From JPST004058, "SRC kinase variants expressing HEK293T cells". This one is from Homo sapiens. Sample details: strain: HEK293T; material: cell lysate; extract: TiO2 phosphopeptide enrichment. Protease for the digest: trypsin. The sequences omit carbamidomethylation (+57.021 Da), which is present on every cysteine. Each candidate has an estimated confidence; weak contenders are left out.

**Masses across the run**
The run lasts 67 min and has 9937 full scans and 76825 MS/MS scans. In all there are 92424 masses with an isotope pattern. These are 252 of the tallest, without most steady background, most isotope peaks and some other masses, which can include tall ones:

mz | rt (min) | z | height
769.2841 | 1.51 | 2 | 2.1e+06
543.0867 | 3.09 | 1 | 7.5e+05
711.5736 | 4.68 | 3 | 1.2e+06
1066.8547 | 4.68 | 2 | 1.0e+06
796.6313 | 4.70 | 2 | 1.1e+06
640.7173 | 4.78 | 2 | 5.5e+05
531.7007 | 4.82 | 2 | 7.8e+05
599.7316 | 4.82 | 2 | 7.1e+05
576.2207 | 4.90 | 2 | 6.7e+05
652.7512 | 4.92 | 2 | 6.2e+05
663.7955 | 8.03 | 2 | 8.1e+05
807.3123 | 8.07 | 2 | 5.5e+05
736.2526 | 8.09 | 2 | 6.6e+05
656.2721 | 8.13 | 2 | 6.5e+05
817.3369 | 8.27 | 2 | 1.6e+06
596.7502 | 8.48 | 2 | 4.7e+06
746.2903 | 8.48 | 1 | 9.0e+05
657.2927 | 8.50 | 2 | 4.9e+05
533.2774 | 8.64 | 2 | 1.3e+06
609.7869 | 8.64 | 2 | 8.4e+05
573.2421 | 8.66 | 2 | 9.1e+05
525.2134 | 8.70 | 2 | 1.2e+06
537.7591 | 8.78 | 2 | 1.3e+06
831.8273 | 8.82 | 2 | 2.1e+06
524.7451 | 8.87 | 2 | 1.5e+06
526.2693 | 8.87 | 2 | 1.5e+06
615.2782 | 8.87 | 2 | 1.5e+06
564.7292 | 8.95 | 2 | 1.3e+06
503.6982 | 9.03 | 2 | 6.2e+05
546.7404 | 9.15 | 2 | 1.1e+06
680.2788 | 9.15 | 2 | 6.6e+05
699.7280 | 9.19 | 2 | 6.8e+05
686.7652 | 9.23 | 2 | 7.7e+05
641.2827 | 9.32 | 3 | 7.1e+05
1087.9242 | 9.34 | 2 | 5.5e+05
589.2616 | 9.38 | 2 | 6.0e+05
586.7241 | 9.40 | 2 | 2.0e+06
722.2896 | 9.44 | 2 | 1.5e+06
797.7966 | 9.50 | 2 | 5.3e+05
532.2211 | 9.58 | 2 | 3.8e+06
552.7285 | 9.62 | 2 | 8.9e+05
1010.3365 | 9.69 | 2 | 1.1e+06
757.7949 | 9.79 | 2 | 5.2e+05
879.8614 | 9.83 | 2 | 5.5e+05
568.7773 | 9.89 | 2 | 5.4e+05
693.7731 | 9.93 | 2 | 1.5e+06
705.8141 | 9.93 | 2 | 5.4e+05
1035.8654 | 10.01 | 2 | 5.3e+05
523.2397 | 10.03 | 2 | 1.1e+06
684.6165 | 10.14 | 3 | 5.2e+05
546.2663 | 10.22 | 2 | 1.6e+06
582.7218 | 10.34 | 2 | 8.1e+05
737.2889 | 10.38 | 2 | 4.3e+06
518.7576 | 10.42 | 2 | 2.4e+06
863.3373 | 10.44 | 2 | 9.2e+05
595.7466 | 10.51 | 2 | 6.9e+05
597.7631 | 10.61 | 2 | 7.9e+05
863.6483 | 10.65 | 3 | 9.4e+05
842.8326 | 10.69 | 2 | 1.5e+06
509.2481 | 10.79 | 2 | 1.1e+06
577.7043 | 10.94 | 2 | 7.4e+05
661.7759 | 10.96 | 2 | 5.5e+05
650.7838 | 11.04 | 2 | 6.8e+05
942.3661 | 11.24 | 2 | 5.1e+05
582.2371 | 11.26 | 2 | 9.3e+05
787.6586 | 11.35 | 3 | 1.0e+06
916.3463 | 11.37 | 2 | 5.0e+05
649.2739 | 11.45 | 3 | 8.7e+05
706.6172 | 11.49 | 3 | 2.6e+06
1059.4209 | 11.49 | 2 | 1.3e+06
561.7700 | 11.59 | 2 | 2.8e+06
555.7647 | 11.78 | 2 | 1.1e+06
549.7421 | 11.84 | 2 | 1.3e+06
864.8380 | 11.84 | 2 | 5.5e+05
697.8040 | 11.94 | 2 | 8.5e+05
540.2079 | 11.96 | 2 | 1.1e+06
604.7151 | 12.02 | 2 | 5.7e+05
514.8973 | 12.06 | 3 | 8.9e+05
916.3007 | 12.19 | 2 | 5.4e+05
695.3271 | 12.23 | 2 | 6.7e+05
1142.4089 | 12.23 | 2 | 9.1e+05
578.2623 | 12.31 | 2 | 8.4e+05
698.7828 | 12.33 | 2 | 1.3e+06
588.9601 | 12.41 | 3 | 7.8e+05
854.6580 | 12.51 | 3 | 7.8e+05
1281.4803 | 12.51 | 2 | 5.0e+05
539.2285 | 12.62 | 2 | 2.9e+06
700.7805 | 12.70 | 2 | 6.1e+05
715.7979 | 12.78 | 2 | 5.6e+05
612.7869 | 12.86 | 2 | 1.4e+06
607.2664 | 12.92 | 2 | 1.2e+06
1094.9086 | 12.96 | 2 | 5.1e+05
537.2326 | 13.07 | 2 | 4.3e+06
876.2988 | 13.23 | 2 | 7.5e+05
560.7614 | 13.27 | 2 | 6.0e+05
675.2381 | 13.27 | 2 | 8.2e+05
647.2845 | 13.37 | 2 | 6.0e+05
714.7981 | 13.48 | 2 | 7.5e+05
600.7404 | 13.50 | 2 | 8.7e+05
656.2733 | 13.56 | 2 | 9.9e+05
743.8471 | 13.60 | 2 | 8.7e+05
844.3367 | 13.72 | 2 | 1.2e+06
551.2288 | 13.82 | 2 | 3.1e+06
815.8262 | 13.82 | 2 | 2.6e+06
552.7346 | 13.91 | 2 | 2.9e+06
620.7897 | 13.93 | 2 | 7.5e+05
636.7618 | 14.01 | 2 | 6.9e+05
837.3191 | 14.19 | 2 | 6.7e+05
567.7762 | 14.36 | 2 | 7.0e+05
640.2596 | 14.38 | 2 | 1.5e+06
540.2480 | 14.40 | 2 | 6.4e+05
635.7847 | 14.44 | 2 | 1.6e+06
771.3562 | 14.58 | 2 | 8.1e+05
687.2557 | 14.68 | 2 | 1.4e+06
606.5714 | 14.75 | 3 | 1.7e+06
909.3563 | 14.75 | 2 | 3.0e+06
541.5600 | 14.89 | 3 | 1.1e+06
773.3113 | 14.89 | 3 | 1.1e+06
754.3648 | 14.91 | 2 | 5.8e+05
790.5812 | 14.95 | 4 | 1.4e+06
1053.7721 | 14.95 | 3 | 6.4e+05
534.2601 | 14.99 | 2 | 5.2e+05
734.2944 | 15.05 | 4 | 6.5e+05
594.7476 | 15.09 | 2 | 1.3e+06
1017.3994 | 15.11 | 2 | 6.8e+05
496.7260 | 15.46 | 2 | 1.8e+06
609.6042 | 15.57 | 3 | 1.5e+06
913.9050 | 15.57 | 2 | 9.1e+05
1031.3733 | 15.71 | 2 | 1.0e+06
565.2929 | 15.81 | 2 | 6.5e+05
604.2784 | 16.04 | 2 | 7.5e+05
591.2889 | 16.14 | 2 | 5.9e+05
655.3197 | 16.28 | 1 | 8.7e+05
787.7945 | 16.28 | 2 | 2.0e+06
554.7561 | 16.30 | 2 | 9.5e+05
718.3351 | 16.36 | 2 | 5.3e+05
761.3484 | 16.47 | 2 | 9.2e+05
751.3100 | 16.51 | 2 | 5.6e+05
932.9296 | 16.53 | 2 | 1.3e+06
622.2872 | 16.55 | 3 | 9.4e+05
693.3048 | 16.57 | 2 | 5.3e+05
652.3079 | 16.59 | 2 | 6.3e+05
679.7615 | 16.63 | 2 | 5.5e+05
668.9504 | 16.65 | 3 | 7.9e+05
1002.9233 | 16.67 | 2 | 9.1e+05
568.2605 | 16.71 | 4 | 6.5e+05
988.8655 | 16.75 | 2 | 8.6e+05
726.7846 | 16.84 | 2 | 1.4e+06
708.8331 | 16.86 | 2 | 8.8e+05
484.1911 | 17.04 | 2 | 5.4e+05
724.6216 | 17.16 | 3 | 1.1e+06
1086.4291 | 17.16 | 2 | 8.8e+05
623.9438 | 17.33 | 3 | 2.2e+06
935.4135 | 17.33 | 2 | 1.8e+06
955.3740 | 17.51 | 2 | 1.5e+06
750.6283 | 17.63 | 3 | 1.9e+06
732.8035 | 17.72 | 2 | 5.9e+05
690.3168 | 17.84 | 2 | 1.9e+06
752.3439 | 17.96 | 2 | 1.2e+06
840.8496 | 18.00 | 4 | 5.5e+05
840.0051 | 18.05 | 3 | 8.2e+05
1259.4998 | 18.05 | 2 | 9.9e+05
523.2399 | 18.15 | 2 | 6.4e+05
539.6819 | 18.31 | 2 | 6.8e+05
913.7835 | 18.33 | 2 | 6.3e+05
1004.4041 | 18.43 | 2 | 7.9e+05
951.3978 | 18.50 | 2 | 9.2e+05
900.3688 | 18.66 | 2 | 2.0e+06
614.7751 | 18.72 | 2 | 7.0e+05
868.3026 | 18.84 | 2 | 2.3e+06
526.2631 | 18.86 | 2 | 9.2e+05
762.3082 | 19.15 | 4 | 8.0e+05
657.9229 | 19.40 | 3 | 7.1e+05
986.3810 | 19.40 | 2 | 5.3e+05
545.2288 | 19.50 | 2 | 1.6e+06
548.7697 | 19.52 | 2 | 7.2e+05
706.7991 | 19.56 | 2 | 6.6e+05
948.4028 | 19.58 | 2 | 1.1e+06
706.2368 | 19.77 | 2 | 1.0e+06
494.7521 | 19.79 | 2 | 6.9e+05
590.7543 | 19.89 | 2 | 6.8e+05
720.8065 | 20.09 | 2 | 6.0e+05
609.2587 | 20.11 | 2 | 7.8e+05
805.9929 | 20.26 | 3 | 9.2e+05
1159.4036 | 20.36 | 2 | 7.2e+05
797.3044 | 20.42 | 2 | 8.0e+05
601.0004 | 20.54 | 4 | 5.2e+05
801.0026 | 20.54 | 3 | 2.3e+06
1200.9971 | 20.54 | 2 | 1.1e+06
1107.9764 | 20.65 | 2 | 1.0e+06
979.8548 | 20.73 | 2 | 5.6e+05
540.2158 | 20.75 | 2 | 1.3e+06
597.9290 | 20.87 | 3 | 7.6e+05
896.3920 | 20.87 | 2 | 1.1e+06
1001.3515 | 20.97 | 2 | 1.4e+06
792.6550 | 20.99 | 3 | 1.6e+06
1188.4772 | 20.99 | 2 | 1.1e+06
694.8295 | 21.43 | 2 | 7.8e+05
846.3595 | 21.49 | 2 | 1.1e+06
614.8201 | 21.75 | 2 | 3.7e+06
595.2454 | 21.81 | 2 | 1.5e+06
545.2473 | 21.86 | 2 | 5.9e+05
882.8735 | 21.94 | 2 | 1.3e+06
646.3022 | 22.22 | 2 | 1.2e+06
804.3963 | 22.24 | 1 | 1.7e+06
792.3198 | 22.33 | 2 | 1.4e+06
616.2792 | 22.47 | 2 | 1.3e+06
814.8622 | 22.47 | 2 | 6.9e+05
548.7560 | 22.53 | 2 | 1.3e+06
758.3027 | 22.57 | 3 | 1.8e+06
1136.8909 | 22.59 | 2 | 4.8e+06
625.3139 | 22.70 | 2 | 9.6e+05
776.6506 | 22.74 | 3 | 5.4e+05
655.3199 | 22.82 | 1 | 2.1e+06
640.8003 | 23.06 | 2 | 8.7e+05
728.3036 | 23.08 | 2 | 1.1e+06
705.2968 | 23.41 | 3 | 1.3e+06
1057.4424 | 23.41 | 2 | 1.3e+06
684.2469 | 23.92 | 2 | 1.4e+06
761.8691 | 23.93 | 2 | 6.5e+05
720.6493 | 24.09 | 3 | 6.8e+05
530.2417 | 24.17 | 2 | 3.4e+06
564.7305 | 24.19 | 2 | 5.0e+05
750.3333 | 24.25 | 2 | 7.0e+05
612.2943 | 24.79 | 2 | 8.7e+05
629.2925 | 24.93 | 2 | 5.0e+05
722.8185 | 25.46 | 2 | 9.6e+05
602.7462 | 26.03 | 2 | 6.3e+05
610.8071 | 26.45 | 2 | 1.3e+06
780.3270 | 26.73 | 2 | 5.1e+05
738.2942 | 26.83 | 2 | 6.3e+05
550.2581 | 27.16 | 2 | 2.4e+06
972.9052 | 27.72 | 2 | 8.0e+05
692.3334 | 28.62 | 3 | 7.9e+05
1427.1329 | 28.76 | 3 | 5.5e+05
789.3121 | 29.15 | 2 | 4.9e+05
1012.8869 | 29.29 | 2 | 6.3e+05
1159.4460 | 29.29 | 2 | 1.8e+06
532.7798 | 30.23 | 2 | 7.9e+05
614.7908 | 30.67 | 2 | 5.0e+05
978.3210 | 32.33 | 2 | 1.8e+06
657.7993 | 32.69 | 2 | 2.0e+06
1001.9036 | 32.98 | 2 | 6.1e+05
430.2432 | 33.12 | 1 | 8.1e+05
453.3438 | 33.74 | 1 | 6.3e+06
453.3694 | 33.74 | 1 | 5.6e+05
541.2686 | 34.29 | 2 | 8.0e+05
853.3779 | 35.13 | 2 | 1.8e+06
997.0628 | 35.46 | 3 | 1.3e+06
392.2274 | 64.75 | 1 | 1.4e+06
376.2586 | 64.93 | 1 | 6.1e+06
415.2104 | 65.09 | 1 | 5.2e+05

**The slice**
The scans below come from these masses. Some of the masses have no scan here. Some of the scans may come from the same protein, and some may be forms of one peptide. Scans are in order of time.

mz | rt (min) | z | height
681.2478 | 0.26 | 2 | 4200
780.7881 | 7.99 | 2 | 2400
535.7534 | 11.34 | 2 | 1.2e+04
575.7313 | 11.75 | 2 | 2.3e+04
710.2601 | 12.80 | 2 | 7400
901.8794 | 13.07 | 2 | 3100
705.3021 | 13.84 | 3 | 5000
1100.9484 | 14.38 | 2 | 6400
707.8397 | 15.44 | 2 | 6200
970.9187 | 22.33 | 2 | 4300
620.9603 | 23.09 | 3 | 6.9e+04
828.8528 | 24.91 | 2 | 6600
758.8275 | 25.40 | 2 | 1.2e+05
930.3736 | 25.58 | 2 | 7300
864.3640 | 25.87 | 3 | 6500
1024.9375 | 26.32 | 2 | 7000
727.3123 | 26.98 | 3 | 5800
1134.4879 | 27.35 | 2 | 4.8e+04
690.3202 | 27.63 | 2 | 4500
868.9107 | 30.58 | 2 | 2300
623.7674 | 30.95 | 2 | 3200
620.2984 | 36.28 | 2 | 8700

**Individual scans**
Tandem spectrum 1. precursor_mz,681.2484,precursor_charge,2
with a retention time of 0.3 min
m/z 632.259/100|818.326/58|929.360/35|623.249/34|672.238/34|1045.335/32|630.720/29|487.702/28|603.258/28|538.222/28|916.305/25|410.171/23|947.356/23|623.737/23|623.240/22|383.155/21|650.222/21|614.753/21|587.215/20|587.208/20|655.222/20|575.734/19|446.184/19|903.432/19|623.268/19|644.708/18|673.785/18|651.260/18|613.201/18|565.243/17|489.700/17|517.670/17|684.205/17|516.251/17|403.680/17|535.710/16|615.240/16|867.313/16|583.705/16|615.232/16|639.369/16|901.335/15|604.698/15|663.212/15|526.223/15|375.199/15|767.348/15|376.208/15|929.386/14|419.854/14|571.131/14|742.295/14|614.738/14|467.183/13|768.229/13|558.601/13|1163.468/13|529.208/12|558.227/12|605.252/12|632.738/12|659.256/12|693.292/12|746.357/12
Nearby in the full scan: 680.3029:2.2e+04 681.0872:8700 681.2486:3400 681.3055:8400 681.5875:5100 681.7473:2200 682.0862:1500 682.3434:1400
Ion assignments: 632.259: parent-H3PO4++ | 818.326: y8-H3PO4+ | 672.238: parent-H2O++ | 1045.335: y9+ | 630.720: y11++ | 538.222: y10-H3PO4++ | 916.305: y8+ | 947.356: y9-H3PO4+ | 587.208: y10++ | 446.184: b4+ | 375.199: y3+ | 605.252: y5+ | 659.256: b7-H3PO4+
First choice: TSQEGSS[Phospho]DDAER (confidence 0.60); alternatively TSQEGS[Phospho]SDDAER (confidence 0.35)
Source protein: Transcriptional regulator ATRX (ATRX, P46100)

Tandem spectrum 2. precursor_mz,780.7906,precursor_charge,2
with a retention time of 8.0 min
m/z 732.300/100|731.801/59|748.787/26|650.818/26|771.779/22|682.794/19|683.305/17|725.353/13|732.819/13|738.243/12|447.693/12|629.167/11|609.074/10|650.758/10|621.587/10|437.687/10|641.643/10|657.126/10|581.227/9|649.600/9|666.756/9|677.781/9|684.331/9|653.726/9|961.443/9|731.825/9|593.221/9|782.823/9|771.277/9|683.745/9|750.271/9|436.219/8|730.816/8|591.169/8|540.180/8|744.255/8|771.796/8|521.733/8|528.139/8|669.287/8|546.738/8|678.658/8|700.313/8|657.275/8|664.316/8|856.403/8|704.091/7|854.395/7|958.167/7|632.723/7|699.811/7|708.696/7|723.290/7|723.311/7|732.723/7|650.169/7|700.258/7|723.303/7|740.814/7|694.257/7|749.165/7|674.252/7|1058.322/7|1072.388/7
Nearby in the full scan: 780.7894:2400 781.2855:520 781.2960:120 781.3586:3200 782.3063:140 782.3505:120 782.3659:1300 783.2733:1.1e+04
Ion assignments: 732.300: parent-H3PO4++ isotope | 731.801: parent-H3PO4++ | 748.787: parent-CH4SO++ | 771.779: parent-H2O++ | 725.353: y7+ | 738.243: b6-H3PO4+ | 436.219: y4+ | 540.180: b4+ | 854.395: y8+
First choice: S[Phospho]RSES[Phospho]ETSTM[Oxidation]AAK (confidence 0.50); alternatively SRS[Phospho]ES[Phospho]ETSTM[Oxidation]AAK (confidence 0.25); alternatively S[Phospho]RS[Phospho]ESETSTM[Oxidation]AAK (confidence 0.10)
Source protein: Protein ARK2N (ARK2N, Q96B23)

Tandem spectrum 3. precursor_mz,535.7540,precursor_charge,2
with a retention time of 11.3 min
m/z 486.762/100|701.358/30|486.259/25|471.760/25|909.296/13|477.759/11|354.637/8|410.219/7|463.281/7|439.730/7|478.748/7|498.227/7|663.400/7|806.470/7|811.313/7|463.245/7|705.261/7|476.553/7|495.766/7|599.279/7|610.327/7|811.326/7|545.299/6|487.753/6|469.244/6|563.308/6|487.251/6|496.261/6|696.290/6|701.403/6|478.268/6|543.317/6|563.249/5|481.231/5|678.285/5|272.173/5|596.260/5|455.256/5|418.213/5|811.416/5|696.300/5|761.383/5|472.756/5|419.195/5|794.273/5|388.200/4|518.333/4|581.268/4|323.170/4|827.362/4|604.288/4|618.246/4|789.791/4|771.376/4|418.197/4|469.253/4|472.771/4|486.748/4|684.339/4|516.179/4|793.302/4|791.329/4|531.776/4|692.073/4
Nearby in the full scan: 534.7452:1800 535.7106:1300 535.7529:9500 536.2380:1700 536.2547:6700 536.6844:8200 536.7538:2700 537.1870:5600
Ion assignments: 486.762: parent-H3PO4++ | 701.358: b7-H3PO4+ | 545.299: b5+ | 272.173: y2+ | 827.362: y7+
First choice: RSTSLSS[Phospho]PR (confidence 0.75); alternatively RSTSLS[Phospho]SPR (confidence 0.10); alternatively other (confidence 0.15)
Source protein: E3 ubiquitin-protein ligase Topors (TOPORS, Q9NS56)

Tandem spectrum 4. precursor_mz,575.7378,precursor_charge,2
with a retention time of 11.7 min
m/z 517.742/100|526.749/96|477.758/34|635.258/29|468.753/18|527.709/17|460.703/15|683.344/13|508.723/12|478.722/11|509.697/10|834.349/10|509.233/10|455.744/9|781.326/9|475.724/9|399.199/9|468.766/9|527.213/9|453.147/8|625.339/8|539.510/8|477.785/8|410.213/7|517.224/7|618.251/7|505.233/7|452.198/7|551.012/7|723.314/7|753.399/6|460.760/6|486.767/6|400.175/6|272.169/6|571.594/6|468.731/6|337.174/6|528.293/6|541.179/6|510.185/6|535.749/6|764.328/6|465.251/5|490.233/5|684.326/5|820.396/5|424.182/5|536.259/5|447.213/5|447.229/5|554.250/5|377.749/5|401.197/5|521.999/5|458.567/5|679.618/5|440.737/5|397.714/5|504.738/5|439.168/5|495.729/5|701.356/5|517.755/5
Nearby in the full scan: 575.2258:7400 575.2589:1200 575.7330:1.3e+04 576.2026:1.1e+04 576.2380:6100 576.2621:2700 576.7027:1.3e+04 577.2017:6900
Ion assignments: 526.749: parent-H3PO4++ | 781.326: b7-H3PO4+ | 272.169: y2+ | 439.168: y3+
First choice: RSTSLS[Phospho]S[Phospho]PR (confidence 0.30); alternatively RS[Phospho]TSLSS[Phospho]PR (confidence 0.25); alternatively RSTS[Phospho]LSS[Phospho]PR (confidence 0.10); alternatively RST[Phospho]SLSS[Phospho]PR (confidence 0.05); alternatively other (confidence 0.30)
Source protein: E3 ubiquitin-protein ligase Topors (TOPORS, Q9NS56), if the peptide is right

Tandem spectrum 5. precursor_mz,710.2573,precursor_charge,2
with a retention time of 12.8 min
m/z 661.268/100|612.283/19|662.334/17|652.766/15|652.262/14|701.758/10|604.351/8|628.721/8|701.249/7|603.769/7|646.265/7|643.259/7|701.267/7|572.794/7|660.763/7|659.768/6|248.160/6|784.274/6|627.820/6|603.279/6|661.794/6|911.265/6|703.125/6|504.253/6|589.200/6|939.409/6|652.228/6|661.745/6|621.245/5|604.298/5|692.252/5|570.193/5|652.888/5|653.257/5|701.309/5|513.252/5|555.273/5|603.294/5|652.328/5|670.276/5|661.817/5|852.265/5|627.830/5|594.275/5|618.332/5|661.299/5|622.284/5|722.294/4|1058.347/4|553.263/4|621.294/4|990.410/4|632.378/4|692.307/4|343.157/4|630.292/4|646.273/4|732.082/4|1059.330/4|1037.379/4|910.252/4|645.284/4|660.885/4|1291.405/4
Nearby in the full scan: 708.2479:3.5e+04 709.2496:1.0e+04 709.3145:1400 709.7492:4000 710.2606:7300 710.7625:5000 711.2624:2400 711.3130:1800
Ion assignments: 661.268: parent-H3PO4++ | 701.249: parent-H2O++ | 248.160: y2+ | 939.409: y9-H3PO4+ | 1037.379: y9+ | 910.252: b8+ | 1291.405: y11+
First choice: KS[Phospho]STS[Phospho]GSDFDTK (confidence 0.20); alternatively KS[Phospho]STSGS[Phospho]DFDTK (confidence 0.15); alternatively KSS[Phospho]TSGS[Phospho]DFDTK (confidence 0.15); alternatively KSS[Phospho]TS[Phospho]GSDFDTK (confidence 0.15); alternatively other (confidence 0.35)
Source protein: Transcriptional regulator ATRX (ATRX, P46100), if the peptide is right

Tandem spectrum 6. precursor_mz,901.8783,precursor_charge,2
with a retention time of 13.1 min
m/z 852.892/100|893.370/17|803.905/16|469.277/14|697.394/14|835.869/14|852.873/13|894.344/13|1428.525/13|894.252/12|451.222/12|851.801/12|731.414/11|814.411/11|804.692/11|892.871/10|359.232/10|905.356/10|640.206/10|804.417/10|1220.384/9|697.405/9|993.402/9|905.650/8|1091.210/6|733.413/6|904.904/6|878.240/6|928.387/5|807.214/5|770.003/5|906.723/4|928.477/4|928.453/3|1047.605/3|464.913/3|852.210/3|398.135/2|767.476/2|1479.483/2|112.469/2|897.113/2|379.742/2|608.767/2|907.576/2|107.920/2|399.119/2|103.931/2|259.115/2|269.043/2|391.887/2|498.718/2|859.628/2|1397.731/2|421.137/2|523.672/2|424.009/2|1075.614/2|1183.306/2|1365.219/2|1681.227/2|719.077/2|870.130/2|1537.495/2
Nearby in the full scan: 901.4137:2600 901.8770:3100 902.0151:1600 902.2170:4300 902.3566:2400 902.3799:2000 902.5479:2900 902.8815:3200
Ion assignments: 852.892: parent-H3PO4++ | 893.370: parent-NH3++ | 469.277: y4-NH3+ | 697.394: y6+ | 1428.525: b12-NH3+ | 892.871: parent-H2O++ | 640.206: b5+ | 1220.384: b10+ | 878.240: b7+
First choice: RNSS[Phospho]DS[Phospho]AIDNPKPNK (confidence 0.50); alternatively RNS[Phospho]SDS[Phospho]AIDNPKPNK (confidence 0.35); alternatively other (confidence 0.15)
Source protein: Transcriptional regulator ATRX (ATRX, P46100)

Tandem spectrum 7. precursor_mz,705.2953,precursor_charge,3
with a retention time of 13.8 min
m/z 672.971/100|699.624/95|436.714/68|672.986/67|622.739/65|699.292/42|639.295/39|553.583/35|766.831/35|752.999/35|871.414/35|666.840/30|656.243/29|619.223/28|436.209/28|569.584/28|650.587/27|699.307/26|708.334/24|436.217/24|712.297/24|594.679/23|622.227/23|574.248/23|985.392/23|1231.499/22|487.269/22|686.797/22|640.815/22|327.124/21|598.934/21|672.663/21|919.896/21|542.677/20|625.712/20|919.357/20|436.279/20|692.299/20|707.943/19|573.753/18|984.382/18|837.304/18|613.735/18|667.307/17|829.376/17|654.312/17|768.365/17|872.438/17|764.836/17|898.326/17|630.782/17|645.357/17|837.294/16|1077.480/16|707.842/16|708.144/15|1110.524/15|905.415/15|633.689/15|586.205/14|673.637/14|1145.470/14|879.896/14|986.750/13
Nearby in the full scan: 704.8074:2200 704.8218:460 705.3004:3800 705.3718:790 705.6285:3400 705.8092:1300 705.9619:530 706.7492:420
Ion assignments: 699.624: parent-NH3+++ | 699.292: parent-H2O+++ | 639.295: y11++ | 871.414: y8+ | 436.209: y8++ | 699.307: y12-NH3++ | 622.227: b10++ | 984.382: b17++ | 837.304: b7+ | 829.376: y14++ | 764.836: y13++ | 630.782: y11-NH3++ | 586.205: b5+ | 1145.470: b10-H3PO4+ | 879.896: y15++
First choice: [Gln->pyro-Glu]-QEDTENHPKT[Phospho]PESAPENK (confidence 0.85); alternatively other (confidence 0.15)
Source protein: Msx2-interacting protein (SPEN, Q96T58)

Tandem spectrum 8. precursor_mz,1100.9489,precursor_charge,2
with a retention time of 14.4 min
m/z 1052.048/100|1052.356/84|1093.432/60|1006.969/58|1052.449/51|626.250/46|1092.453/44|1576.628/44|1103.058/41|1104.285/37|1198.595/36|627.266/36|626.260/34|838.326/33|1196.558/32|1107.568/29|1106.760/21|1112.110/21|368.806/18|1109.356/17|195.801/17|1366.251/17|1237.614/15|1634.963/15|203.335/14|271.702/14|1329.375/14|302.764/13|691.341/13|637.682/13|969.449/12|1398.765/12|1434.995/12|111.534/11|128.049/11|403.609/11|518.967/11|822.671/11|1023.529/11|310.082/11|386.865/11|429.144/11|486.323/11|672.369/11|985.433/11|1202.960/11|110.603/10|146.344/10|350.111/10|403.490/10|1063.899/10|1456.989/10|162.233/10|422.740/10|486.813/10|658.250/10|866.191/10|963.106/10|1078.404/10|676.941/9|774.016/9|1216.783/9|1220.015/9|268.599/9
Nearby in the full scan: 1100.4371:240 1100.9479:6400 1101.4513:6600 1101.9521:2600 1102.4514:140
Ion assignments: 626.250: b7+ | 1092.453: parent-NH3++ | 838.326: b9+ | 1196.558: y12+
First choice: TSGGDHAPDS[Phospho]PSGENSPAPQGR (confidence 0.55); alternatively other (confidence 0.45)
Source protein: Structure-specific endonuclease subunit MUS81 (MUS81, Q96NY9), if the peptide is right

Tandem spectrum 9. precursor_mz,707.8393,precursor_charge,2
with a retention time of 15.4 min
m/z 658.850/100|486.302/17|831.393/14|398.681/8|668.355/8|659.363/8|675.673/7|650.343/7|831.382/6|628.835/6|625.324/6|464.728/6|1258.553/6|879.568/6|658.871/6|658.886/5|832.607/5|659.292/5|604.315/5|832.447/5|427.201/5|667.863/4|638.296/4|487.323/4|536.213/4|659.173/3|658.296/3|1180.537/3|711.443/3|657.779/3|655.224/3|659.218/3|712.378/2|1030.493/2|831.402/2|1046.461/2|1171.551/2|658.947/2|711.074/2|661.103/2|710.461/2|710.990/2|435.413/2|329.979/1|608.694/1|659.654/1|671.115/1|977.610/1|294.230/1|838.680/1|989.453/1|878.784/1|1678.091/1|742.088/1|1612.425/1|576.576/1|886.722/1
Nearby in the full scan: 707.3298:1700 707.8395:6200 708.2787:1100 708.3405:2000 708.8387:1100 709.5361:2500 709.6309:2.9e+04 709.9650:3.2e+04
Ion assignments: 658.850: parent-H3PO4++ | 486.302: y4+ | 831.393: b9-H3PO4+ | 464.728: b10-H3PO4++ | 1258.553: y12+ | 604.315: b6+ | 1171.551: y11+
First choice: RSATSTSAS[Phospho]PTLR (confidence 0.50); alternatively RSATS[Phospho]TSASPTLR (confidence 0.20); alternatively RSATSTS[Phospho]ASPTLR (confidence 0.05); alternatively RS[Phospho]ATSTSASPTLR (confidence 0.05); alternatively other (confidence 0.20)
Source protein: Auxilin (DNAJC6, O75061)

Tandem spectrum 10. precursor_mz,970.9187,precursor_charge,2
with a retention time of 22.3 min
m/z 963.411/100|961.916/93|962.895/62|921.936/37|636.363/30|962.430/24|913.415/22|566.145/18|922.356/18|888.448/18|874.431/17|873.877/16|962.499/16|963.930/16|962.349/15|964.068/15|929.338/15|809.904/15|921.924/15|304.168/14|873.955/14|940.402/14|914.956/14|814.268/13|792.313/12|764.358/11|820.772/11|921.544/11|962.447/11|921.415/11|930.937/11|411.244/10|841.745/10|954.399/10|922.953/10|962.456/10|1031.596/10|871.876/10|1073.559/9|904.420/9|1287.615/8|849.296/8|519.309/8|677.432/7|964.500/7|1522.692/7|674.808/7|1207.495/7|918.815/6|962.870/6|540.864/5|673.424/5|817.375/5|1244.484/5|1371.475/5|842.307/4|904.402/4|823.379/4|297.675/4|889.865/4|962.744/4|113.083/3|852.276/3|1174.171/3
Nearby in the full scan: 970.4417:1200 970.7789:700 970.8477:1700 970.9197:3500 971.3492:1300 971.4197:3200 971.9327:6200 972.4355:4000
Ion assignments: 961.916: parent-H2O++ | 636.363: y5+ | 913.415: b11-H3PO4+ | 566.145: b5-NH3+ | 921.924: parent-H3PO4++ | 411.244: y3+ | 1287.615: y12+ | 1207.495: b13-H3PO4+ | 817.375: y6+
First choice: QAST[Phospho]DAGTAGALT[Phospho]PQHVR (confidence 0.45); alternatively QAS[Phospho]TDAGTAGALT[Phospho]PQHVR (confidence 0.45)
Source protein: Transcriptional coactivator YAP1 (YAP1, P46937)

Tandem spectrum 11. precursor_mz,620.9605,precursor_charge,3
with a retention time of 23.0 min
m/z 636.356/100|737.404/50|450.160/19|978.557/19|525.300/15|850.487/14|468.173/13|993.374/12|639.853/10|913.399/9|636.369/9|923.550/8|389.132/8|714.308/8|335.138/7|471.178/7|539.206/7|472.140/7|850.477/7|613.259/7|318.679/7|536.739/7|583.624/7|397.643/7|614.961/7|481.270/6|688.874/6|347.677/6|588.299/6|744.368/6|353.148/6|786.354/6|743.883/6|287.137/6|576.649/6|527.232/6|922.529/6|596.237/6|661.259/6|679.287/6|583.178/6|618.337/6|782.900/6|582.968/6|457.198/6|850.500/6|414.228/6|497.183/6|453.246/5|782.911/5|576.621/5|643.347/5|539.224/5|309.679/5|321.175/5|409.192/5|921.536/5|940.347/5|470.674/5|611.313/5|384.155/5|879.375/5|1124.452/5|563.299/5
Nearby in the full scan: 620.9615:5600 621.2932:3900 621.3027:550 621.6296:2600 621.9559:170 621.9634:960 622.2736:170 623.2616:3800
Ion assignments: 636.356: y5+ | 737.404: y6+ | 978.557: y9+ | 525.300: y10++ | 850.487: y7+ | 993.374: b11-H2O+ | 639.853: y13++ | 913.399: b11-H3PO4+ | 714.308: b8-H3PO4+ | 613.259: b7-H3PO4+ | 318.679: y5++ | 614.961: parent-H2O+++ | 481.270: y9-NH3++ | 588.299: parent-H3PO4+++ | 287.137: b3+ | 583.178: b5+ | 921.536: y8+ | 940.347: b10+ | 1124.452: b12+
First choice: QAST[Phospho]DAGTAGALTPQHVR (confidence 0.55); alternatively QAS[Phospho]TDAGTAGALTPQHVR (confidence 0.45)
Source protein: Transcriptional coactivator YAP1 (YAP1, P46937)

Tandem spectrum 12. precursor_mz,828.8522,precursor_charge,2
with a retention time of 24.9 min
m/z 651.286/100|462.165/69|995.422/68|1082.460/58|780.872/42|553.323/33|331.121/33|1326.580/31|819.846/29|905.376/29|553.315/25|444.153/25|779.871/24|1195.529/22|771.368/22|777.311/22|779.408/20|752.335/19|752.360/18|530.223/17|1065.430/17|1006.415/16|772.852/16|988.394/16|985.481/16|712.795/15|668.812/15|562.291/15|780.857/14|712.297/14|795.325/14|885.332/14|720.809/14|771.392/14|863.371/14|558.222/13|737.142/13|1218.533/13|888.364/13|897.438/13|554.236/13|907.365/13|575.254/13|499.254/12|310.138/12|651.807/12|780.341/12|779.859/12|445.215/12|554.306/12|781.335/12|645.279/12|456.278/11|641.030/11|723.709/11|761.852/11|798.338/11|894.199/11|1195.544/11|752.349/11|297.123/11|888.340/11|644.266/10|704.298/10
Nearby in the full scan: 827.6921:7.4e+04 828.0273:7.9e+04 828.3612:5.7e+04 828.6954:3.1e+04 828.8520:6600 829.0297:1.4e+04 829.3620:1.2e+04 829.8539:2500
Ion assignments: 651.286: y5+ | 462.165: b4+ | 995.422: y8+ | 1082.460: y9+ | 331.121: b3+ | 1326.580: y11+ | 819.846: parent-H2O++ | 905.376: b8+ | 553.315: y5-H3PO4+ | 444.153: b4-H2O+ | 1195.529: y10+ | 777.311: b7+ | 752.335: y6+ | 1065.430: y9-NH3+ | 1006.415: b9+ | 988.394: b9-H2O+ | 712.795: y12-NH3++ isotope | 712.297: y12-NH3++ | 720.809: y12++ | 863.371: y7-NH3+ | 558.222: b5-NH3+ | 897.438: y8-H3PO4+ | 554.236: y4+ | 575.254: b5+ | 779.859: parent-H3PO4++ | 888.340: b8-NH3+ | 644.266: b6-H2O+
First choice: TDNMLSDQTPT[Phospho]PTR (confidence 0.70); alternatively TDNMLSDQTPTPT[Phospho]R (confidence 0.30)
Source protein: Cyclic AMP-responsive element-binding protein 5 (CREB5, Q02930)

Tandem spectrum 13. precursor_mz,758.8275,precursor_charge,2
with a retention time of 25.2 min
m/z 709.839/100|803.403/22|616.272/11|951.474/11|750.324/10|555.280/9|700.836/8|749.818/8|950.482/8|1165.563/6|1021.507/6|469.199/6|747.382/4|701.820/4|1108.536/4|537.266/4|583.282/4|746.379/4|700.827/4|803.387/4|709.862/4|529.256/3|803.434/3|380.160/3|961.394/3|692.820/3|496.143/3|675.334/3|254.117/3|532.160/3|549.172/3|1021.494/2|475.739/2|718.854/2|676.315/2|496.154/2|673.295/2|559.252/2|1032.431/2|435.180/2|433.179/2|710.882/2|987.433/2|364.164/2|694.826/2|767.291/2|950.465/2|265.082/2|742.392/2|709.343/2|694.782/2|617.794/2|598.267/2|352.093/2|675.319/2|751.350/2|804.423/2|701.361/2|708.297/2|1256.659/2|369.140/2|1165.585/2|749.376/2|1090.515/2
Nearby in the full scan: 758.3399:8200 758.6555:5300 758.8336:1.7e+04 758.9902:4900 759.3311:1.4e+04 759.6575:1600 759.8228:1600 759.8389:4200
Ion assignments: 709.839: parent-H3PO4++ | 803.403: y7+ | 616.272: b7-H3PO4+ | 750.324: parent-H2O++ isotope | 749.818: parent-H2O++ | 1165.563: y11+ | 1021.507: y9+ | 469.199: b6-H3PO4+ | 1108.536: y10+ | 583.282: y11++ | 746.379: y6+ | 496.143: b5+ | 254.117: b3-H3PO4+ | 549.172: b6-H2O+ | 475.739: y8++ | 673.295: b8-H3PO4+ | 950.465: y8+ | 617.794: y12-H2O++ | 352.093: b3+ | 675.319: y13++ | 1090.515: y10-H2O+
First choice: S[Phospho]PSGSAFGSQENLR (confidence 0.85); alternatively SPS[Phospho]GSAFGSQENLR (confidence 0.15)
Source protein: Dedicator of cytokinesis protein 7 (DOCK7, Q96N67)

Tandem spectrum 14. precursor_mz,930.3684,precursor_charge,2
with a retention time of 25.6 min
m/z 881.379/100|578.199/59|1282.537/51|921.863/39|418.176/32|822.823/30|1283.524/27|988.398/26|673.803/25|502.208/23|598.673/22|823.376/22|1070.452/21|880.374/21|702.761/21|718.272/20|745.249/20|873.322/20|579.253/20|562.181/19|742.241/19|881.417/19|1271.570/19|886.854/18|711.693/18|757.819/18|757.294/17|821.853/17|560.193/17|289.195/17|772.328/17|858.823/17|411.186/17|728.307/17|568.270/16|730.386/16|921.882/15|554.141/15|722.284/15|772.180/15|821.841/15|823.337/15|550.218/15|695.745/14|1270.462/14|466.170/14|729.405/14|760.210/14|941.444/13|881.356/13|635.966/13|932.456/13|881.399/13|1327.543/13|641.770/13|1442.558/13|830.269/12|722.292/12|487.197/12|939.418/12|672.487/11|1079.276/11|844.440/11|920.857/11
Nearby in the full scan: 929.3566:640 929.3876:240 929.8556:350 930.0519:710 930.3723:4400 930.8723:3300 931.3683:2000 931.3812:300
Ion assignments: 881.379: parent-H3PO4++ | 578.199: b5+ | 1282.537: y11+ | 921.863: parent-NH3++ | 418.176: b4+ | 822.823: y14++ | 1070.452: y9+ | 886.854: y15++ | 757.294: y13++ | 560.193: b5-H2O+ | 728.307: y6+ | 641.770: y11++ | 1442.558: y12+
First choice: SQMACPDENVS[Phospho]SGELR (confidence 0.55); alternatively SQMACPDENVSS[Phospho]GELR (confidence 0.35)
Source protein: CDK5 regulatory subunit-associated protein 2 (CDK5RAP2, Q96SN8)

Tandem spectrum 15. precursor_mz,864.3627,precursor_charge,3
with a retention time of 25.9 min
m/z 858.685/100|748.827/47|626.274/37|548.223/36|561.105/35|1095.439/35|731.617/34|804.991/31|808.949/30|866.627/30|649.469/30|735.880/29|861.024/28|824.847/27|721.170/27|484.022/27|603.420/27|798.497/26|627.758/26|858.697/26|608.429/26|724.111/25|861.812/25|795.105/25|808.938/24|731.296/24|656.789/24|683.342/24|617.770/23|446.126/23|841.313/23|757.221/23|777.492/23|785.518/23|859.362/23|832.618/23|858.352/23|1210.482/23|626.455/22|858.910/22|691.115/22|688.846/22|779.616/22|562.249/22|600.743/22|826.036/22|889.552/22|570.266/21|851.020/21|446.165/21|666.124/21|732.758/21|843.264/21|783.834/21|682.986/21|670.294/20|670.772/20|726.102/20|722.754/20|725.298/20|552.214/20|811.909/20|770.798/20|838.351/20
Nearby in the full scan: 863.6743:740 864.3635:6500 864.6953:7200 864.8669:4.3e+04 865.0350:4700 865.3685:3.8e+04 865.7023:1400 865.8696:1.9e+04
Ion assignments: 858.685: parent-NH3+++ | 748.827: b14++ | 626.274: b11++ | 548.223: y9++ | 1095.439: y9+ | 824.847: y15-NH3++ | 858.352: parent-H2O+++ | 670.772: y12++ | 725.298: b6+
First choice: S[Phospho]RSLSNSNPDISGTPTS[Phospho]PDDEVR (confidence 0.25); alternatively SRS[Phospho]LSNSNPDISGTPTS[Phospho]PDDEVR (confidence 0.10); alternatively SRSLS[Phospho]NSNPDISGTPTS[Phospho]PDDEVR (confidence 0.10); alternatively SRSLSNS[Phospho]NPDISGTPTS[Phospho]PDDEVR (confidence 0.10); alternatively other (confidence 0.45)
Source protein: Dedicator of cytokinesis protein 7 (DOCK7, Q96N67), if the peptide is right

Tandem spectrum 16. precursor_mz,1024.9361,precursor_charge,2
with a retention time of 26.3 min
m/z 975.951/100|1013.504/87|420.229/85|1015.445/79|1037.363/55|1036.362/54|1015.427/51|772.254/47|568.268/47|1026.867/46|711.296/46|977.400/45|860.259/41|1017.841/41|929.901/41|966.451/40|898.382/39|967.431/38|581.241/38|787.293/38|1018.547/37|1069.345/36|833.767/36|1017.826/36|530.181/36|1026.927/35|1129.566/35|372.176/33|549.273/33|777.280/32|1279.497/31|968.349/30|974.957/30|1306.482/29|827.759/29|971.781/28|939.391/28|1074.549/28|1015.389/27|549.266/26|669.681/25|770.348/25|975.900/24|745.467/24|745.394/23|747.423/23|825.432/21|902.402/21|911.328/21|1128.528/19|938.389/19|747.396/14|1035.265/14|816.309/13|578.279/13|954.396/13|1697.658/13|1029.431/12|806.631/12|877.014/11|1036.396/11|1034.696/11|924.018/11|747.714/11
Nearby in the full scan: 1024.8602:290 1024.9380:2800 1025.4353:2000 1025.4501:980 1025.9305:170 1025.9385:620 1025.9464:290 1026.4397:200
Ion assignments: 975.951: parent-H3PO4++ | 1013.504: y9+ | 420.229: y3+ | 1037.363: b9+ isotope | 1036.362: b9+ | 568.268: b5+ | 549.273: y4+ | 745.394: y6+ | 1128.528: y10+ | 938.389: b9-H3PO4+ | 1697.658: y15+
First choice: HITSEADS[Phospho]DPGNPVELCK (confidence 0.45); alternatively HITS[Phospho]EADSDPGNPVELCK (confidence 0.35); alternatively HIT[Phospho]SEADSDPGNPVELCK (confidence 0.10)
Source protein: Shugoshin 2 (SGO2, Q562F6)

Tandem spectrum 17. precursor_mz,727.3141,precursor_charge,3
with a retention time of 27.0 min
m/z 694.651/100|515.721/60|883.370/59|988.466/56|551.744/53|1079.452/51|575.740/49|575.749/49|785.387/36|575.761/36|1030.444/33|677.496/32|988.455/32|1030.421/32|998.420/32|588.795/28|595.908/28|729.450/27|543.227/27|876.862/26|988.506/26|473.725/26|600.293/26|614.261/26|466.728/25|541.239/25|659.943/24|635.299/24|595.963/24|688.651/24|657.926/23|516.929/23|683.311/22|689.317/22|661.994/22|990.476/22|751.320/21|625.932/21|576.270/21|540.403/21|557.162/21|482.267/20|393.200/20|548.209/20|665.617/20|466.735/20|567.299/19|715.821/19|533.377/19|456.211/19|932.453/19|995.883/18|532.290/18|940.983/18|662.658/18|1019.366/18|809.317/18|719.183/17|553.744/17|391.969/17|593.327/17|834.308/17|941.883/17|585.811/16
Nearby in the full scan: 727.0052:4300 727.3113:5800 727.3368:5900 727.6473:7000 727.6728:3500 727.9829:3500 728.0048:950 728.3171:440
Ion assignments: 694.651: parent-H3PO4+++ | 515.721: y8++ | 883.370: y7+ | 1079.452: b10+ | 575.749: b11++ | 785.387: y7-H3PO4+ | 1030.444: y8+ | 876.862: y15++ | 600.293: b12-H3PO4++ | 614.261: y11-H2O++ | 751.320: b6+ | 393.200: y7-H3PO4++ | 665.617: y17+++ | 466.735: y8-H3PO4++ | 567.299: b5-NH3+ | 932.453: y8-H3PO4+ | 809.317: y6-NH3+
First choice: GQLERS[Phospho]PSGSAFGS[Phospho]QENLR (confidence 0.75); alternatively GQLERSPS[Phospho]GSAFGS[Phospho]QENLR (confidence 0.10); alternatively other (confidence 0.15)
Source protein: a variant or close relative of Dedicator of cytokinesis protein 7 (DOCK7, Q96N67)

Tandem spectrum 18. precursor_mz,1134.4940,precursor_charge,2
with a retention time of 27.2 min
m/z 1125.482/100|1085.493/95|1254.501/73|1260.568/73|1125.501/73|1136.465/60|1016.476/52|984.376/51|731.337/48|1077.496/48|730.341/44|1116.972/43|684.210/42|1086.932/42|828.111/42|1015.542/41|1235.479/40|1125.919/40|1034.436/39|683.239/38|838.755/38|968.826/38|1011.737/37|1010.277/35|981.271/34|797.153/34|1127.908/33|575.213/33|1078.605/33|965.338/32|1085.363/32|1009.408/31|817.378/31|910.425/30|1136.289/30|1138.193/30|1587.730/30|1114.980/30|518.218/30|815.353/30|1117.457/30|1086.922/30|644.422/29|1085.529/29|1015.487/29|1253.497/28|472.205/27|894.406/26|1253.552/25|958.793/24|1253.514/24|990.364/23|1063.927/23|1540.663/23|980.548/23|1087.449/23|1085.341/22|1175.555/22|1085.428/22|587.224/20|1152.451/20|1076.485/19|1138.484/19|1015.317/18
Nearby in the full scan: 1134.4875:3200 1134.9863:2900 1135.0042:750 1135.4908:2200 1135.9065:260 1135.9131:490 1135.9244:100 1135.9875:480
Ion assignments: 1125.482: parent-H2O++ | 1085.493: parent-H3PO4++ | 1260.568: y12+ | 730.341: y6+ | 1235.479: b12-H2O+ | 1034.436: y19++ | 683.239: b6+ | 817.378: y7+ | 910.425: b9-H3PO4+ | 1015.487: y9+ | 1253.497: b12+ | 1152.451: b11+
First choice: SLSNS[Phospho]NPDISGTPTSPDDEVR (confidence 0.35); alternatively S[Phospho]LSNSNPDISGTPTSPDDEVR (confidence 0.15); alternatively SLSNSNPDISGT[Phospho]PTSPDDEVR (confidence 0.10); alternatively SLSNSNPDIS[Phospho]GTPTSPDDEVR (confidence 0.10); alternatively other (confidence 0.30)
Source protein: Dedicator of cytokinesis protein 7 (DOCK7, Q96N67), if the peptide is right

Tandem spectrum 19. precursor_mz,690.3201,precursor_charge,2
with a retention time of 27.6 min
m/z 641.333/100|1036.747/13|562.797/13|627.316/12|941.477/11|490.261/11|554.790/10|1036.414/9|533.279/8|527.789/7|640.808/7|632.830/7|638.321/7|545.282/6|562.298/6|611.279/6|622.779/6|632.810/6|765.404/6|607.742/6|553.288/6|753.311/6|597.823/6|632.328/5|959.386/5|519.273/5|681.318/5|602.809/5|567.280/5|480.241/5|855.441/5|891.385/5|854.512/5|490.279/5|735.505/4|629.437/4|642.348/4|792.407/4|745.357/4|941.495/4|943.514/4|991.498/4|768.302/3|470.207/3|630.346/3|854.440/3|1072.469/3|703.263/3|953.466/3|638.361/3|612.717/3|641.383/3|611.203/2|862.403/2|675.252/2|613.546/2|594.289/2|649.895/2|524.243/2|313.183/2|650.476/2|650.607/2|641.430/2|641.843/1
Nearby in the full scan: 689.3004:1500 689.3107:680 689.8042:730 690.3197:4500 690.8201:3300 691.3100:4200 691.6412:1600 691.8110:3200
Ion assignments: 641.333: parent-H3PO4++ | 627.316: y5+ | 941.477: y8+ | 490.261: y4+ | 527.789: y9++ | 562.298: y10-H3PO4++ | 611.279: y10++ | 753.311: b7+ | 959.386: b9-H2O+ | 519.273: y9-NH3++ | 681.318: parent-H2O++ | 792.407: b8-H3PO4+ | 854.440: y7+ | 1072.469: b10-H2O+
First choice: SAS[Phospho]LSNLHSLDR (confidence 0.95)
Source protein: Protein chibby homolog 1 (CBY1, Q9Y3M2)

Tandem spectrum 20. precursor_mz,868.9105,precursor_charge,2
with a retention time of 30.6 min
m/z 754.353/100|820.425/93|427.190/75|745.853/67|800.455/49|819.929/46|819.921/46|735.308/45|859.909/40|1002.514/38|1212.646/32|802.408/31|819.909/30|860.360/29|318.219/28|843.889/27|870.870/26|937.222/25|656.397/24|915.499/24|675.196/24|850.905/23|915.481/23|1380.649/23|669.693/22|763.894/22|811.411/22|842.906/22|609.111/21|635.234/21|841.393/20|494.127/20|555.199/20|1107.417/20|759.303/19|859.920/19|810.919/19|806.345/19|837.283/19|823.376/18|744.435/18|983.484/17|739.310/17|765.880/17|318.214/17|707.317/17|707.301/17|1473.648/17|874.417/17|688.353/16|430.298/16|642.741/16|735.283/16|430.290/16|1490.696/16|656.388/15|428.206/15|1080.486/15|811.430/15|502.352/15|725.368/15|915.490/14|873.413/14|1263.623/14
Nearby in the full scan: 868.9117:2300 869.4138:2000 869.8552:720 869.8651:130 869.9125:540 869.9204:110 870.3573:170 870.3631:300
Ion assignments: 427.190: b4-H3PO4+ | 800.455: y8+ | 819.921: parent-H3PO4++ | 735.308: b6+ | 859.909: parent-H2O++ | 1002.514: y10+ | 1212.646: y12+ | 656.397: y6+ | 915.481: y9+ | 707.317: a6+ | 430.298: y4+ | 1080.486: b11-H3PO4+
First choice: T[Phospho]QQSPISN[Deamidated]GSPELGIK (confidence 0.50); alternatively other (confidence 0.50)
Source protein: ETS-related transcription factor Elf-2 (ELF2, Q15723), if the peptide is right

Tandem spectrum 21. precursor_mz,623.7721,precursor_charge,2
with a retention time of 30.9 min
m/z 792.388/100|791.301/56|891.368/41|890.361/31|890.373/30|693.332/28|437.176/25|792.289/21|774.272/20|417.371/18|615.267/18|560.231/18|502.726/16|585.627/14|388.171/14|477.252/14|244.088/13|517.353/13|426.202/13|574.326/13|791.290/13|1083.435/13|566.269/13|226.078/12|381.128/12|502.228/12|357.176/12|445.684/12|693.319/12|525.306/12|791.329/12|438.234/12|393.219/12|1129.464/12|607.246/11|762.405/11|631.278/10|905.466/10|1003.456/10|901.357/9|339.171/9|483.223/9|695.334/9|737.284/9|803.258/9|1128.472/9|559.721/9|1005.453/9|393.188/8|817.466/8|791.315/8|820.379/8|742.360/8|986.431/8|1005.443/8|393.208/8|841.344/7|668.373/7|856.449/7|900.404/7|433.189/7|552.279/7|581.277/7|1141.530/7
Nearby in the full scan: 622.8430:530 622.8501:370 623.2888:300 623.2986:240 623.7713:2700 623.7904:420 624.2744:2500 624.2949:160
Ion assignments: 792.388: y7-H3PO4+ | 791.301: y6+ | 890.361: y7+ | 437.176: y7-NH3++ | 774.272: y6-NH3+ | 615.267: parent-NH3++ | 244.088: b2+ | 226.078: b2-H2O+ | 502.228: y8++ | 357.176: b3+ | 445.684: y7++ | 693.319: y6-H3PO4+ | 438.234: b4-H2O+ | 905.466: y8-H3PO4+ | 1003.456: y8+ | 339.171: b3-H2O+ | 737.284: b6+ | 986.431: y8-NH3+ | 552.279: b5-H2O+
First choice: ENIVNS[Phospho]FTDK (confidence 0.60); alternatively ENIVNSFT[Phospho]DK (confidence 0.30)
Source protein: Serine/threonine-protein kinase greatwall (MASTL, Q96GX5)

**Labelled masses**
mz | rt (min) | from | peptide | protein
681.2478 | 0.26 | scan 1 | TSQEGSS[Phospho]DDAER (site uncertain) | ATRX
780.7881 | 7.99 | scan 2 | S[Phospho]RSES[Phospho]ETSTM[Oxidation]AAK (site uncertain) | ARK2N
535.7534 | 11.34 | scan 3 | RSTSLSS[Phospho]PR (site uncertain) | TOPORS
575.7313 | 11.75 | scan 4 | RSTSLS[Phospho]S[Phospho]PR (only a guess) | TOPORS, if the peptide is right
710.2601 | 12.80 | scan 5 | KS[Phospho]STS[Phospho]GSDFDTK (only a guess) | ATRX, if the peptide is right
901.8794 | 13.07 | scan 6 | RNSS[Phospho]DS[Phospho]AIDNPKPNK (site uncertain) | ATRX
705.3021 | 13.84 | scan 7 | [Gln->pyro-Glu]-QEDTENHPKT[Phospho]PESAPENK | SPEN
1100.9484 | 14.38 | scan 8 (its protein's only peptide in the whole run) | TSGGDHAPDS[Phospho]PSGENSPAPQGR (uncertain) | MUS81, if the peptide is right (rests on one peptide)
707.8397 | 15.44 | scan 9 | RSATSTSAS[Phospho]PTLR (site uncertain) | DNAJC6
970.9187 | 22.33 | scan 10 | QAST[Phospho]DAGTAGALT[Phospho]PQHVR (site uncertain) | YAP1
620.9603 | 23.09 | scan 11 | QAST[Phospho]DAGTAGALTPQHVR (site uncertain) | YAP1
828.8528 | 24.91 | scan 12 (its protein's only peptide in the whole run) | TDNMLSDQTPT[Phospho]PTR (site uncertain) | CREB5 (rests on one peptide)
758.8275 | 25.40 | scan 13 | S[Phospho]PSGSAFGSQENLR (site uncertain) | DOCK7
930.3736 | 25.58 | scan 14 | SQMACPDENVS[Phospho]SGELR (site uncertain) | CDK5RAP2
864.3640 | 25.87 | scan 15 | S[Phospho]RSLSNSNPDISGTPTS[Phospho]PDDEVR (only a guess) | DOCK7, if the peptide is right
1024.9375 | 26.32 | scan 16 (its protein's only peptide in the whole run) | HITSEADS[Phospho]DPGNPVELCK (site uncertain) | SGO2 (rests on one peptide)
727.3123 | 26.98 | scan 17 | GQLERS[Phospho]PSGSAFGS[Phospho]QENLR (site uncertain) | a variant or close relative of DOCK7
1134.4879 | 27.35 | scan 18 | SLSNS[Phospho]NPDISGTPTSPDDEVR (only a guess) | DOCK7, if the peptide is right
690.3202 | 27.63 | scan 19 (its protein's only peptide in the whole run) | SAS[Phospho]LSNLHSLDR | CBY1 (rests on one peptide)
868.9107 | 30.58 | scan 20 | T[Phospho]QQSPISN[Deamidated]GSPELGIK (uncertain) | ELF2, if the peptide is right
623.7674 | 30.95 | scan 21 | ENIVNS[Phospho]FTDK (site uncertain) | MASTL
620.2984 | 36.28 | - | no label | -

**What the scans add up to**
- Scans 1 and 6: 2 peptides of Transcriptional regulator ATRX (ATRX, P46100). These scans cover residues 701-715 and 870-881 of its 2492 residues. Scan 5 may belong here too.
- Scans 13 and 17: 2 peptides of Dedicator of cytokinesis protein 7 (DOCK7, Q96N67) or of its close relatives. Scans 15 and 18 may belong here too.